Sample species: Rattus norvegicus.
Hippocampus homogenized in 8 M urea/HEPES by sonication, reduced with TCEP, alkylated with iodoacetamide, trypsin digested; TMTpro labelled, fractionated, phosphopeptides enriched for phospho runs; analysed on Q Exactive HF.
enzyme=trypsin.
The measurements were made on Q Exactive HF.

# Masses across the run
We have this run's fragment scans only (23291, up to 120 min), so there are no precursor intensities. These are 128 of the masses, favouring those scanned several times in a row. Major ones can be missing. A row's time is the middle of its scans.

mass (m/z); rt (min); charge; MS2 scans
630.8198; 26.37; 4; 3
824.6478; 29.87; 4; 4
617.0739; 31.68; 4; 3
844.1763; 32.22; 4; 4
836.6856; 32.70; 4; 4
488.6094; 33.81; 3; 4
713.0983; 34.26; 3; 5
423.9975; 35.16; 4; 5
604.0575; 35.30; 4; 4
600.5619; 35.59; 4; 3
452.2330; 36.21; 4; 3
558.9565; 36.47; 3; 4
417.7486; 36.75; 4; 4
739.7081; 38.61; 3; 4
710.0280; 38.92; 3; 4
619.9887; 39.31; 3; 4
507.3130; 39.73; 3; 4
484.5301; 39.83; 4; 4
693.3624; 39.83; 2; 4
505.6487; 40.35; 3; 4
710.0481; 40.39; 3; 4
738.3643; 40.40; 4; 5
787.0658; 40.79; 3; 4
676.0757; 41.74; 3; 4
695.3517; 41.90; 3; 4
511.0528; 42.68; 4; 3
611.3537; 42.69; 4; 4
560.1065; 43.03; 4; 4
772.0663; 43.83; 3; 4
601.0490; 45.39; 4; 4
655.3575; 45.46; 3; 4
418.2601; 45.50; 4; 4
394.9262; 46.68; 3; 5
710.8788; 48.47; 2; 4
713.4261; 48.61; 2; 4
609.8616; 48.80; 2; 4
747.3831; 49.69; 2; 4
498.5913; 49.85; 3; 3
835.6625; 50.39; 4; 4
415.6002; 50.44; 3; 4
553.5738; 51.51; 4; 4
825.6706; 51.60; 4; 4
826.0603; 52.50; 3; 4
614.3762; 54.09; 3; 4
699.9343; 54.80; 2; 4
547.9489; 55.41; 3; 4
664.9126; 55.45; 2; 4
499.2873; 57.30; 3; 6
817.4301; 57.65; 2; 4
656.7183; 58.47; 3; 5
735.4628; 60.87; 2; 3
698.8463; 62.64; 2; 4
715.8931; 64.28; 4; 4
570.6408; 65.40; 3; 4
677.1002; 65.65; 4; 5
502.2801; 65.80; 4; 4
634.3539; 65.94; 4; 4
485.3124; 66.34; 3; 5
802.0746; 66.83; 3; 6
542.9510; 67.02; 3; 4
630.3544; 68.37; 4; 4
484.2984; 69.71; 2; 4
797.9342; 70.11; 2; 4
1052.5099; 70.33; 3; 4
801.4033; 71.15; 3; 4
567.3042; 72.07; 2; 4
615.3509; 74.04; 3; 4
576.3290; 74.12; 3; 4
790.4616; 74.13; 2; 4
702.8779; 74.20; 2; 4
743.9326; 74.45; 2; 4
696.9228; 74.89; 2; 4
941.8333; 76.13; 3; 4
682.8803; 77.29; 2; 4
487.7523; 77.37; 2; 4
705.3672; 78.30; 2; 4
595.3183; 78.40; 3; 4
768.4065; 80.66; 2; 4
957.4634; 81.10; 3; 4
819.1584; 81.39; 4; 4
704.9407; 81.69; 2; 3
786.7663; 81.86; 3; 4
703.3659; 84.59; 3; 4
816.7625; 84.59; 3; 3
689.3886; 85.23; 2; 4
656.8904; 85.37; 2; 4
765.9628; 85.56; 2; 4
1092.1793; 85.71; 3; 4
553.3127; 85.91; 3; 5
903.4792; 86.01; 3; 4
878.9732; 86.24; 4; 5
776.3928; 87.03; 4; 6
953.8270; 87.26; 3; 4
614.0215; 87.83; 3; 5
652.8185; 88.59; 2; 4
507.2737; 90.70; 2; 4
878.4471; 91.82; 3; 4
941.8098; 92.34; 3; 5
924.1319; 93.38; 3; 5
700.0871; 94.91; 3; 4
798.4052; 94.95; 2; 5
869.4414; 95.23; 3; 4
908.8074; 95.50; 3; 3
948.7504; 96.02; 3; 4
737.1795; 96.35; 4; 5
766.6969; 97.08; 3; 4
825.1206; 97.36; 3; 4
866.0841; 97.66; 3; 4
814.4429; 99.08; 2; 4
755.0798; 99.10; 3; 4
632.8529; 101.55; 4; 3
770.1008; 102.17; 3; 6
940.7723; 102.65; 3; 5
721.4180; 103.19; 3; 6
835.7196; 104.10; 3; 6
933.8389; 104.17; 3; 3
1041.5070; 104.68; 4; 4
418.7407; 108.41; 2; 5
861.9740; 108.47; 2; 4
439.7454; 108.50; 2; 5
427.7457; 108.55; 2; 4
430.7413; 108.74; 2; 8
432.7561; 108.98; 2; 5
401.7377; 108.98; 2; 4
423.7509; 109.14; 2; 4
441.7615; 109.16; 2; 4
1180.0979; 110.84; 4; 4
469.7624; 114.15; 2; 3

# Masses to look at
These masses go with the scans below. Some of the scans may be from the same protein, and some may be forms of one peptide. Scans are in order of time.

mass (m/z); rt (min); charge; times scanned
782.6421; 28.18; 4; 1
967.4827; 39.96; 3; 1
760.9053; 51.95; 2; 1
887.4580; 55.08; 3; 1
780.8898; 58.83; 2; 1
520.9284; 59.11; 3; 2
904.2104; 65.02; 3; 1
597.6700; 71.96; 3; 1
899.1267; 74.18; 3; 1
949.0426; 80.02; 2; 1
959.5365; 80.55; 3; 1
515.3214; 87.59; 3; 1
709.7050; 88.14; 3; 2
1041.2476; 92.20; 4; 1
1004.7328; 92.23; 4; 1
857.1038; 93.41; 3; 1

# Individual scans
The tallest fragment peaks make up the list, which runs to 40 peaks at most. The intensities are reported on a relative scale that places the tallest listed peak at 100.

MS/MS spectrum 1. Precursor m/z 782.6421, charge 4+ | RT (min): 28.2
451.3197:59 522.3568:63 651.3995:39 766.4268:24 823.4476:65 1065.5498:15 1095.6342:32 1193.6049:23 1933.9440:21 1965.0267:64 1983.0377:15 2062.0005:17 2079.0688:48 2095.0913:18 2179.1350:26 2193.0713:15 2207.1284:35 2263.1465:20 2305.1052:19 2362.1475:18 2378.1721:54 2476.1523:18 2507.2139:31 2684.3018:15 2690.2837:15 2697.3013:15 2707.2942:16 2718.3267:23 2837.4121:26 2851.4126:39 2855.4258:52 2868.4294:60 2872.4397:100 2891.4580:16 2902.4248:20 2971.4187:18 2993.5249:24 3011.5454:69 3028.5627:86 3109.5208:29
Matched peaks: 451.3197: y1; 522.3568: y2; 651.3995: y3; 766.4268: y4; 823.4476: y5; 1065.5498: y7; 1193.6049: b5; 2305.1052: b16; 1095.6342: b5-H3PO4; 1965.0267: b14-H3PO4; 2079.0688: b15-H3PO4; 2207.1284: b16-H3PO4
Suggested sequence: [TMTpro]-S[Phospho]SSK[TMTpro]DSRPSQAAGDNQGDEAK[TMTpro]
Est. probability: 30%
Close rivals: [TMTpro]-SS[Phospho]SK[TMTpro]DSRPSQAAGDNQGDEAK[TMTpro] (confidence 25%); [TMTpro]-SSS[Phospho]K[TMTpro]DSRPSQAAGDNQGDEAK[TMTpro] (confidence 25%)
From: Thyroid hormone receptor-associated protein 3 (Thrap3, Q5M7V8), if the peptide is right

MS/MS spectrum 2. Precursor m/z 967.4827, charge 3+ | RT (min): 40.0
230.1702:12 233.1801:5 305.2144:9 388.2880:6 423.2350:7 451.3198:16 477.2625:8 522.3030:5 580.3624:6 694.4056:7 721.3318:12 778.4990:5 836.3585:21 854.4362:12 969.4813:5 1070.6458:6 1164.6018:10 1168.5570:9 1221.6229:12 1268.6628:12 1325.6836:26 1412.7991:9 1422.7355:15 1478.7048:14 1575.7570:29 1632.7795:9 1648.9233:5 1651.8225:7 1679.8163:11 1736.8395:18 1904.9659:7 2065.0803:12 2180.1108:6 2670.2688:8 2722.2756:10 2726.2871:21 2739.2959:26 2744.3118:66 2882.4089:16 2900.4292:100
Matched peaks: 451.3198: y1; 580.3624: y2; 694.4056: y3; 854.4362: y4; 1164.6018: y7; 1221.6229: y8; 1478.7048: y10; 1575.7570: y11; 1632.7795: y12; 2065.0803: y13; 2180.1108: y14; 477.2625: b2; 721.3318: b4; 836.3585: b5; 1268.6628: b6; 1325.6836: b7; 1422.7355: b8; 1679.8163: b10; 1736.8395: b11; 1651.8225: a10; 2900.4292: precursor; 305.2144: cleaved tag
Suggested sequence: [TMTpro]-GDEDDK[TMTpro]GPPC[Carbamidomethyl]GPVNC[Carbamidomethyl]NEK[TMTpro]
Est. probability: 99%
From: Proteasome activator complex subunit 1 (Psme1, Q63797)

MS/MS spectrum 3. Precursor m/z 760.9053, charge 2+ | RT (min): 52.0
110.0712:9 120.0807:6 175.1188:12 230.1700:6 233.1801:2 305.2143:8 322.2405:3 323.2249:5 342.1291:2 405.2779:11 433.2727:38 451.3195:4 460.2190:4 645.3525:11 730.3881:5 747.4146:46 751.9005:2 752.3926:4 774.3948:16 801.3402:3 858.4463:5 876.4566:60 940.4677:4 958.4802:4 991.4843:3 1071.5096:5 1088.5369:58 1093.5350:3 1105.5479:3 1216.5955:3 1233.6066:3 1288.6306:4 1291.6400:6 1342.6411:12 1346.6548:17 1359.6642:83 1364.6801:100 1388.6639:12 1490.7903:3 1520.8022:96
Matched peaks: 175.1188: y1; 747.4146: y6; 876.4566: y7; 991.4843: y8; 1088.5369: y9; 433.2727: b1; 645.3525: b3; 774.3948: b4; 958.4802: b6; 1105.5479: b7; 1233.6066: b8; 730.3881: y6-NH3; 858.4463: y7-H2O; 1071.5096: y9-NH3; 940.4677: b6-H2O; 405.2779: a1; 751.9005: precursor-H2O²⁺; 752.3926: precursor-NH3²⁺; 1520.8022: precursor; 342.1291: int. PDE; 460.2190: int. PSFQ; 120.0807: Imm-F; 305.2143: cleaved tag
Suggested sequence: [TMTpro]-QPDEPSFQIR
Est. probability: 99%
From: small monomeric GTPase (Rab37, A0A8I6ALE4)

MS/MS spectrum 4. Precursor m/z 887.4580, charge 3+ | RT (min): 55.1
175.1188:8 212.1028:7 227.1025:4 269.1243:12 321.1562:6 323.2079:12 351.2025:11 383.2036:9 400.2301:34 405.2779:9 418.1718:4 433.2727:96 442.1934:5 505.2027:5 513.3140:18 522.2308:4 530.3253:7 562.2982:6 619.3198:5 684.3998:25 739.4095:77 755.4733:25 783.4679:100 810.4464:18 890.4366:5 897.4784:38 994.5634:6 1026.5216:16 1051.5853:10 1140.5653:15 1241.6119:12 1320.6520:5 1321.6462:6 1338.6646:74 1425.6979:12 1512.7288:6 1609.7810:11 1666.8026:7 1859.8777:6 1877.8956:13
Matched peaks: 175.1188: y1; 400.2301: y3; 513.3140: y4; 739.4095: y6; 810.4464: y7; 897.4784: y8; 1026.5216: y9; 1140.5653: y10; 1241.6119: y11; 1338.6646: y12; 1425.6979: y13; 1512.7288: y14; 1609.7810: y15; 1666.8026: y16; 1877.8956: y18; 433.2727: b1; 530.3253: b2; 684.3998: b4; 783.4679: b5; 994.5634: b7; 1051.5853: b8; 383.2036: y3-NH3; 1320.6520: y12-H2O; 1321.6462: y12-NH3; 1859.8777: y18-H2O; 405.2779: a1; 755.4733: a5; 212.1028: int. PN; 227.1025: int. PE; 269.1243: int. PNG; 351.2025: int. PPGV; 442.1934: int. PTNE; 562.2982: int. PPGVPN
Suggested sequence: [TMTpro]-QPPGVPNGPSSPTNESAPELPQR
Est. probability: 99%
From: WAS/WASL interacting protein family, member 2 (Wipf2, D3ZUD3)

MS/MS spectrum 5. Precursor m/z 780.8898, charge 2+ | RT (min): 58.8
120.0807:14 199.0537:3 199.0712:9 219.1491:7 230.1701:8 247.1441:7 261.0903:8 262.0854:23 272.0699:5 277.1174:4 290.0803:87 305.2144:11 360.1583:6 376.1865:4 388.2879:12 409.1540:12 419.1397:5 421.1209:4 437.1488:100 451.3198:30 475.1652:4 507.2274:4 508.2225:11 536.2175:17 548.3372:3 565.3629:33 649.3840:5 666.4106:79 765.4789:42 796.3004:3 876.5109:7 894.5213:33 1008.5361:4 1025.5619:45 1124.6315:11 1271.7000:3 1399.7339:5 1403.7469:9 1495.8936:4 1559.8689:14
Matched peaks: 451.3198: y1; 565.3629: y2; 666.4106: y3; 765.4789: y4; 894.5213: y5; 1025.5619: y6; 1124.6315: y7; 1271.7000: y8; 290.0803: b2; 437.1488: b3; 536.2175: b4; 796.3004: b6; 548.3372: y2-NH3; 649.3840: y3-NH3; 876.5109: y5-H2O; 1008.5361: y6-NH3; 272.0699: b2-H2O; 419.1397: b3-H2O; 262.0854: a2; 409.1540: a3; 508.2225: a4; 219.1491: int. FV-CO; 247.1441: int. FV; 261.0903: int. ME; 277.1174: int. EF; 360.1583: int. VME; 376.1865: int. EFV; 507.2274: int. EFVM; 120.0807: Imm-F; 305.2144: cleaved tag
Suggested sequence: C[Carbamidomethyl]EFVMEVTNK[TMTpro]
Est. probability: 99%
From: UTP--glucose-1-phosphate uridylyltransferase (Ugp2, A0A9K3Y8H8)

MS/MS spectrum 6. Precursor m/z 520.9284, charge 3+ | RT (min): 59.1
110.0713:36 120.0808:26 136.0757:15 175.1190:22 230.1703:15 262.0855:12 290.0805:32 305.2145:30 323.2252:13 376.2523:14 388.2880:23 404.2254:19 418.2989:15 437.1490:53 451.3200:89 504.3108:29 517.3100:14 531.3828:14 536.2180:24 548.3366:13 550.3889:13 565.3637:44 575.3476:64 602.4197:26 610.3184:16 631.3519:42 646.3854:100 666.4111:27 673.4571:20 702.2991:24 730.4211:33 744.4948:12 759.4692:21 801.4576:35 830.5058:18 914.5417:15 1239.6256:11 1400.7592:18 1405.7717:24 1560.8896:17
The same neutral mass as scan 5, at another charge and at about the same time. Shared peaks include scan 5's b2, b3, b4, y1, y2 and y3.
Matched peaks: 451.3200: y1; 565.3637: y2; 666.4111: y3; 290.0805: b2; 437.1490: b3; 536.2180: b4; 548.3366: y2-NH3; 262.0855: a2; 120.0808: Imm-F; 305.2145: cleaved tag
Suggested sequence: C[Carbamidomethyl]EFVMEVTNK[TMTpro]
Est. probability: 99%
From: UTP--glucose-1-phosphate uridylyltransferase (Ugp2, A0A9K3Y8H8)

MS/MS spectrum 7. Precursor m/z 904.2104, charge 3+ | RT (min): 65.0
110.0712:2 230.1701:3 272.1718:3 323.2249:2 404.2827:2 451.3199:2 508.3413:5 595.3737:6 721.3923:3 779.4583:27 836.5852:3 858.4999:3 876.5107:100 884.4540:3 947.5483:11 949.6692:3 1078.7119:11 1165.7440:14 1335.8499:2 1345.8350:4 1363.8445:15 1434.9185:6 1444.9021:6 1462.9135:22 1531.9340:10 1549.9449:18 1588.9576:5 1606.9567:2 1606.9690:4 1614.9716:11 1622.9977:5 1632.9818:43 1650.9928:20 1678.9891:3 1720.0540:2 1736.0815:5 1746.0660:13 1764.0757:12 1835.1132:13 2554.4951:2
Matched peaks: 451.3199: y1; 508.3413: y2; 595.3737: y3; 779.4583: y5; 876.5107: y6; 947.5483: y7; 404.2827: b1; 836.5852: b2; 949.6692: b3; 1078.7119: b4; 1165.7440: b5; 1363.8445: b7; 1462.9135: b8; 1549.9449: b9; 1650.9928: b10; 1764.0757: b11; 1835.1132: b12; 858.4999: y6-H2O; 1345.8350: b7-H2O; 1444.9021: b8-H2O; 1531.9340: b9-H2O; 1632.9818: b10-H2O; 1746.0660: b11-H2O; 1335.8499: a7; 1434.9185: a8; 1622.9977: a10; 1736.0815: a11
Suggested sequence: [TMTpro]-VK[TMTpro]LESPTVSTLAPPSSGK[TMTpro]
Est. probability: 99%
From: Pyrroline-5-carboxylate reductase 2 (Pycr2, Q6AY23)

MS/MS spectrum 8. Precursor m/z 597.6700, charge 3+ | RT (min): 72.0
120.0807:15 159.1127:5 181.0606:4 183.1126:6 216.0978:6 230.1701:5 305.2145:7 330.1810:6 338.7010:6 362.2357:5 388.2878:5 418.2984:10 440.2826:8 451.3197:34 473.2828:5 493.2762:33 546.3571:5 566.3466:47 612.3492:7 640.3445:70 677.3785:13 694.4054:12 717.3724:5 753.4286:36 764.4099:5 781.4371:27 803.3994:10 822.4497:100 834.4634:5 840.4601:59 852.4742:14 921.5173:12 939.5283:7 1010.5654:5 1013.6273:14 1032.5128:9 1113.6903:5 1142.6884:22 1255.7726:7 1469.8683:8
Matched peaks: 451.3197: y1; 566.3466: y2; 694.4054: y3; 781.4371: y4; 852.4742: y5; 362.2357: b1; 493.2762: b2; 640.3445: b3; 753.4286: b4; 840.4601: b5; 939.5283: b6; 1010.5654: b7; 677.3785: y3-NH3; 338.7010: y3-H2O²⁺; 764.4099: y4-NH3; 834.4634: y5-H2O; 822.4497: b5-H2O; 921.5173: b6-H2O; 612.3492: a3; 216.0978: int. SQ; 120.0807: Imm-F; 305.2145: cleaved tag
Suggested sequence: [TMTpro]-GMFLSVASQDK[TMTpro]
Est. probability: 99%
From: Sushi domain containing 2 (Susd2, A0A0G2K0Q8)

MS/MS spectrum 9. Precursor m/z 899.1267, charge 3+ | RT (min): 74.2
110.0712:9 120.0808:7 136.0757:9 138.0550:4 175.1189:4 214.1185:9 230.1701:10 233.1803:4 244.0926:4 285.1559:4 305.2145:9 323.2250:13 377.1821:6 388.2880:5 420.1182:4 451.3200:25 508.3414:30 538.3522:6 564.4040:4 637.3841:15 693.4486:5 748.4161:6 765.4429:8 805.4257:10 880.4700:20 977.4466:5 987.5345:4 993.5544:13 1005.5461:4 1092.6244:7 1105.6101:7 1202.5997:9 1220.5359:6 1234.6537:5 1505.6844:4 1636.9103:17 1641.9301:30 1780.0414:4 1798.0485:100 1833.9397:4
Matched peaks: 451.3200: y1; 508.3414: y2; 637.3841: y3; 765.4429: y4; 880.4700: y5; 993.5544: y6; 1092.6244: y7; 214.1185: b2; 377.1821: b3; 977.4466: b8; 1220.5359: b10; 748.4161: y4-NH3; 285.1559: int. VQG; 136.0757: Imm-Y; 305.2145: cleaved tag
Suggested sequence: VNYWNSNVNEVQGVVIDQEGK[TMTpro]
Est. probability: 99%
From: Oxysterol-binding protein (Osbpl6, A6HMH4)

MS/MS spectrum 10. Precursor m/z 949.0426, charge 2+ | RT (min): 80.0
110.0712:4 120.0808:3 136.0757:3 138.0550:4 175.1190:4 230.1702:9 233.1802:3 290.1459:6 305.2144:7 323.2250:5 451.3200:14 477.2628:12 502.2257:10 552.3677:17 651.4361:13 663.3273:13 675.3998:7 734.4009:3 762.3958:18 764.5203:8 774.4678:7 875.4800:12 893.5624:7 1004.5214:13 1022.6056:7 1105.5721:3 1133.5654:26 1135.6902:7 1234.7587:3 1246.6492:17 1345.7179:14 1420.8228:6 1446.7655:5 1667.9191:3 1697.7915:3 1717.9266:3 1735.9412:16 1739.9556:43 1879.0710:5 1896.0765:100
Matched peaks: 451.3200: y1; 552.3677: y2; 651.4361: y3; 764.5203: y4; 893.5624: y5; 1022.6056: y6; 1135.6902: y7; 1234.7587: y8; 1420.8228: y10; 477.2628: b2; 663.3273: b4; 762.3958: b5; 875.4800: b6; 1004.5214: b7; 1133.5654: b8; 1246.6492: b9; 1345.7179: b10; 1446.7655: b11; 734.4009: a5; 1105.5721: a8; 305.2144: cleaved tag
Suggested sequence: [TMTpro]-GDGEVLEEIVTK[TMTpro]
Est. probability: 99%
From: ADP-ribosylation factor-like protein 6-interacting protein 4 (Arl6ip4, Q4V8I5)

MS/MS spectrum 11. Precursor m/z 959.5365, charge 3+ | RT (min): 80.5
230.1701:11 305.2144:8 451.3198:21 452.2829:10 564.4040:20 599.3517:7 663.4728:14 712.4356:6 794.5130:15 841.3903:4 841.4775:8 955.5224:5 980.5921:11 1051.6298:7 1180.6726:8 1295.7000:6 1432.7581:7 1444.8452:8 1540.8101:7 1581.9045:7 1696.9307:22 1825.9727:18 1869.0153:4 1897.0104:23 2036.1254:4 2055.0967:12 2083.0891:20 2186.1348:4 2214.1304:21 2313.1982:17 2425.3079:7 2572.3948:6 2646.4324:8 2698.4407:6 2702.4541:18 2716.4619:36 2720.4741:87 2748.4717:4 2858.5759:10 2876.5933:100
Matched peaks: 451.3198: y1; 564.4040: y2; 663.4728: y3; 794.5130: y4; 980.5921: y5; 1051.6298: y6; 1180.6726: y7; 1295.7000: y8; 1432.7581: y9; 2036.1254: y12; 2425.3079: y15; 452.2829: b1; 599.3517: b2; 712.4356: b3; 841.4775: b4; 955.5224: b5; 1444.8452: b7; 1581.9045: b8; 1696.9307: b9; 1825.9727: b10; 1897.0104: b11; 2083.0891: b12; 2214.1304: b13; 2313.1982: b14; 1869.0153: a11; 2055.0967: a12; 2186.1348: a13; 2876.5933: precursor; 305.2144: cleaved tag
Suggested sequence: [TMTpro]-FFLENGK[TMTpro]HDEAWMVLK[TMTpro]
Est. probability: 99%
From: Synaptic vesicle glycoprotein 2A (Sv2a, Q02563)

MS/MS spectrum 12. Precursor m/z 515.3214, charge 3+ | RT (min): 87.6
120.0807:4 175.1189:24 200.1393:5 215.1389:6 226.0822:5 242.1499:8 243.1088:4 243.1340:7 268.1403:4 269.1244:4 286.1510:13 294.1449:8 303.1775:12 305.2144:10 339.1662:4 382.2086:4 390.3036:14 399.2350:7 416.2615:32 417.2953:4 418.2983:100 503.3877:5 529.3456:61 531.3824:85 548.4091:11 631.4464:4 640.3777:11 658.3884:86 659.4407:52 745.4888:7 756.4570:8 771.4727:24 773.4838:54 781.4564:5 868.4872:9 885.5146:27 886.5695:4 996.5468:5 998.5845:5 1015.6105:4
Matched peaks: 175.1189: y1; 303.1775: y2; 416.2615: y3; 529.3456: y4; 658.3884: y5; 771.4727: y6; 885.5146: y7; 418.2983: b1; 531.3824: b2; 659.4407: b3; 773.4838: b4; 886.5695: b5; 1015.6105: b6; 286.1510: y2-NH3; 399.2350: y3-NH3; 640.3777: y5-H2O; 868.4872: y7-NH3; 996.5468: y8-NH3; 756.4570: b4-NH3; 998.5845: b6-NH3; 390.3036: a1; 503.3877: a2; 631.4464: a3; 745.4888: a4; 215.1389: int. LE-CO; 242.1499: int. LQ; 243.1088: int. QN; 243.1340: int. LE; 305.2144: cleaved tag
Suggested sequence: [TMTpro]-LLQNLEILQR
Est. probability: 99%
From: Oxysterol-binding protein (Osbpl6, A6HMH4)

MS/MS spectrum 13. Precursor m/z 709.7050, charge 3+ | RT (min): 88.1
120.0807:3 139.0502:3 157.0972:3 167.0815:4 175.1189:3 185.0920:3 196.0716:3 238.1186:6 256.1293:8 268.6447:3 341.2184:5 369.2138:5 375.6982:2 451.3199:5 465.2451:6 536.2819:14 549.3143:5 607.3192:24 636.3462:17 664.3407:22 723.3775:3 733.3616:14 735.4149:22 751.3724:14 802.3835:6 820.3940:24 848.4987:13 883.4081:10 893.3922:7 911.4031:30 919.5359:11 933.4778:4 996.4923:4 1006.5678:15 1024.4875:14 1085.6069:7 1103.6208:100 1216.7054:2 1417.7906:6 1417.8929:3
Matched peaks: 175.1189: y1; 549.3143: y5; 636.3462: y6; 735.4149: y7; 848.4987: y8; 919.5359: y9; 1006.5678: y10; 1103.6208: y11; 1216.7054: y12; 465.2451: b1; 536.2819: b2; 607.3192: b3; 664.3407: b4; 751.3724: b5; 911.4031: b6; 1024.4875: b7; 1085.6069: y11-H2O; 723.3775: y14-H2O²⁺; 733.3616: b5-H2O; 893.3922: b6-H2O; 883.4081: a6; 996.4923: a7; 157.0972: int. VG; 167.0815: int. PS-H2O; 185.0920: int. PS; 238.1186: int. PSA-H2O; 256.1293: int. PSA; 369.2138: int. IPSA; 120.0807: Imm-F
Suggested sequence: [TMTpro]-C[Carbamidomethyl]AAGSC[Carbamidomethyl]IPSAIVSFAVGR
Est. probability: 99%
From: Modulator of VRAC current 1 (Mlc1, D4ABB2)

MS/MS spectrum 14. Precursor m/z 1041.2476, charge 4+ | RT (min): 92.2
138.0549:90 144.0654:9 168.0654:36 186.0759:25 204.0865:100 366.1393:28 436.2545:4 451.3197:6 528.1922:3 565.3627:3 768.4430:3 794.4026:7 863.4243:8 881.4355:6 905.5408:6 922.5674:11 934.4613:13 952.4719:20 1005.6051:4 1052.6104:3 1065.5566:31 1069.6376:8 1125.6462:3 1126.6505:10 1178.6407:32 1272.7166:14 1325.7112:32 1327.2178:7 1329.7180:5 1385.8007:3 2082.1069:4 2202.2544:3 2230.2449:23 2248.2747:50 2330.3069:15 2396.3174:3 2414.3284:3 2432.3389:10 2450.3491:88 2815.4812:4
Matched peaks: 451.3197: y1; 565.3627: y2; 922.5674: y5; 1069.6376: y6; 436.2545: b1; 794.4026: b4; 881.4355: b5; 952.4719: b6; 1065.5566: b7; 1178.6407: b8; 1325.7112: b9; 905.5408: y5-NH3; 1052.6104: y6-NH3; 863.4243: b5-H2O; 934.4613: b6-H2O; 138.0549: HexNAc fragment; 144.0654: HexNAc fragment; 168.0654: HexNAc-2H2O; 186.0759: HexNAc-H2O; 204.0865: HexNAc; 366.1393: HexHexNAc; 528.1922: Hex2HexNAc; 1327.2178: Y2²⁺; 2450.3491: Y1; 2815.4812: Y3
Suggested sequence: [TMTpro]-MTQESALIFPFLNK[TMTpro] with an N-glycan of about 1915 Da, composition not settled
Est. probability: 90%
From: Cell adhesion molecule 3 (Cadm3, Q1WIM3)

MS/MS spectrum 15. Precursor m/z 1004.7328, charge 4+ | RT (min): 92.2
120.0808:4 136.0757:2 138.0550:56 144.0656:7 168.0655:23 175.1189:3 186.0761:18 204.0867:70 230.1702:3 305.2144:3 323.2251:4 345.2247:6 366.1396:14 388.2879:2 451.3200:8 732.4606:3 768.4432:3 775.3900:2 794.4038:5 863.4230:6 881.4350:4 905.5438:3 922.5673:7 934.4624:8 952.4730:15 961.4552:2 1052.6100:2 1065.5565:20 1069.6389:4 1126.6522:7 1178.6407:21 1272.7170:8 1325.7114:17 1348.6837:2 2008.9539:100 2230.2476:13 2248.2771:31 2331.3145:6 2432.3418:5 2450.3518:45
Matched peaks: no ion series assigned
Suggested sequence: unassigned

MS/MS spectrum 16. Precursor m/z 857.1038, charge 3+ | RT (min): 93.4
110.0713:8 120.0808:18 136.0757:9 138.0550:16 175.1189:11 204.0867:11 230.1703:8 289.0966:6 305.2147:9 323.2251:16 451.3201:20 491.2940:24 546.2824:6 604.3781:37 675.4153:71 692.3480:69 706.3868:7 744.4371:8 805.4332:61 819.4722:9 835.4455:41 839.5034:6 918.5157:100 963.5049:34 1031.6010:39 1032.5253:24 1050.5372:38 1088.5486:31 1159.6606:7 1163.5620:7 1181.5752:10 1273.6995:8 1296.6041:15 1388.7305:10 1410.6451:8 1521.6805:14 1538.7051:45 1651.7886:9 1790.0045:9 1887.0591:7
Matched peaks: 175.1189: y1; 692.3480: y6; 805.4332: y7; 918.5157: y8; 1031.6010: y9; 1159.6606: y10; 1273.6995: y11; 1388.7305: y12; 491.2940: b1; 604.3781: b2; 675.4153: b3; 835.4455: b4; 963.5049: b5; 1050.5372: b6; 1181.5752: b7; 1296.6041: b8; 1410.6451: b9; 1538.7051: b10; 1651.7886: b11; 1032.5253: b6-H2O; 1163.5620: b7-H2O; 1521.6805: b10-NH3; 289.0966: int. C[Carbamidomethyl]Q; 120.0808: Imm-F; 305.2147: cleaved tag
Suggested sequence: [TMTpro]-WLAC[Carbamidomethyl]QSMDNQILIFGAQNR
Est. probability: 99%
From: Pre-mRNA-processing factor 17 (Cdc40, B2RYC1)

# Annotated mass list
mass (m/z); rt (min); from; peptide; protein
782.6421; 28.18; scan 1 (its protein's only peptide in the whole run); [TMTpro]-S[Phospho]SSK[TMTpro]DSRPSQAAGDNQGDEAK[TMTpro] (only a guess); Thrap3, if the peptide is right (rests on one peptide)
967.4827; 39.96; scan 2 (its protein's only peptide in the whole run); [TMTpro]-GDEDDK[TMTpro]GPPC[Carbamidomethyl]GPVNC[Carbamidomethyl]NEK[TMTpro]; Psme1 (rests on one peptide)
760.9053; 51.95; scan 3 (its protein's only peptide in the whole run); [TMTpro]-QPDEPSFQIR; Rab37 (rests on one peptide)
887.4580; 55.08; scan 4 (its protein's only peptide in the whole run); [TMTpro]-QPPGVPNGPSSPTNESAPELPQR; Wipf2 (rests on one peptide)
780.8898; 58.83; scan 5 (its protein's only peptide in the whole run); C[Carbamidomethyl]EFVMEVTNK[TMTpro]; Ugp2 (rests on one peptide)
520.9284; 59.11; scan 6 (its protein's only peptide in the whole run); C[Carbamidomethyl]EFVMEVTNK[TMTpro]; Ugp2 (rests on one peptide)
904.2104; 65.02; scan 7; [TMTpro]-VK[TMTpro]LESPTVSTLAPPSSGK[TMTpro]; Pycr2
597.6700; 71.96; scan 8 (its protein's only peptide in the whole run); [TMTpro]-GMFLSVASQDK[TMTpro]; Susd2 (rests on one peptide)
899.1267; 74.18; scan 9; VNYWNSNVNEVQGVVIDQEGK[TMTpro]; Osbpl6
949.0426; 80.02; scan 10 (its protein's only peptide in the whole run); [TMTpro]-GDGEVLEEIVTK[TMTpro]; Arl6ip4 (rests on one peptide)
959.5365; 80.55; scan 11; [TMTpro]-FFLENGK[TMTpro]HDEAWMVLK[TMTpro]; Sv2a
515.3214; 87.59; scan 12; [TMTpro]-LLQNLEILQR; Osbpl6
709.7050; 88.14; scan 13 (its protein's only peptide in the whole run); [TMTpro]-C[Carbamidomethyl]AAGSC[Carbamidomethyl]IPSAIVSFAVGR; Mlc1 (rests on one peptide)
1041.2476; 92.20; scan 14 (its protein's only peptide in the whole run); [TMTpro]-MTQESALIFPFLNK[TMTpro], glycosylated (about 1915 Da of glycan, composition uncertain); Cadm3 (rests on one peptide)
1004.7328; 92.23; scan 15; unknown; -
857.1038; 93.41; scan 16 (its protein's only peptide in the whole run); [TMTpro]-WLAC[Carbamidomethyl]QSMDNQILIFGAQNR; Cdc40 (rests on one peptide)

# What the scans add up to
- Scans 9 and 12: 2 peptides of Oxysterol-binding protein (Osbpl6, A6HMH4). These scans cover residues 278-287 and 768-788 of its 984 residues.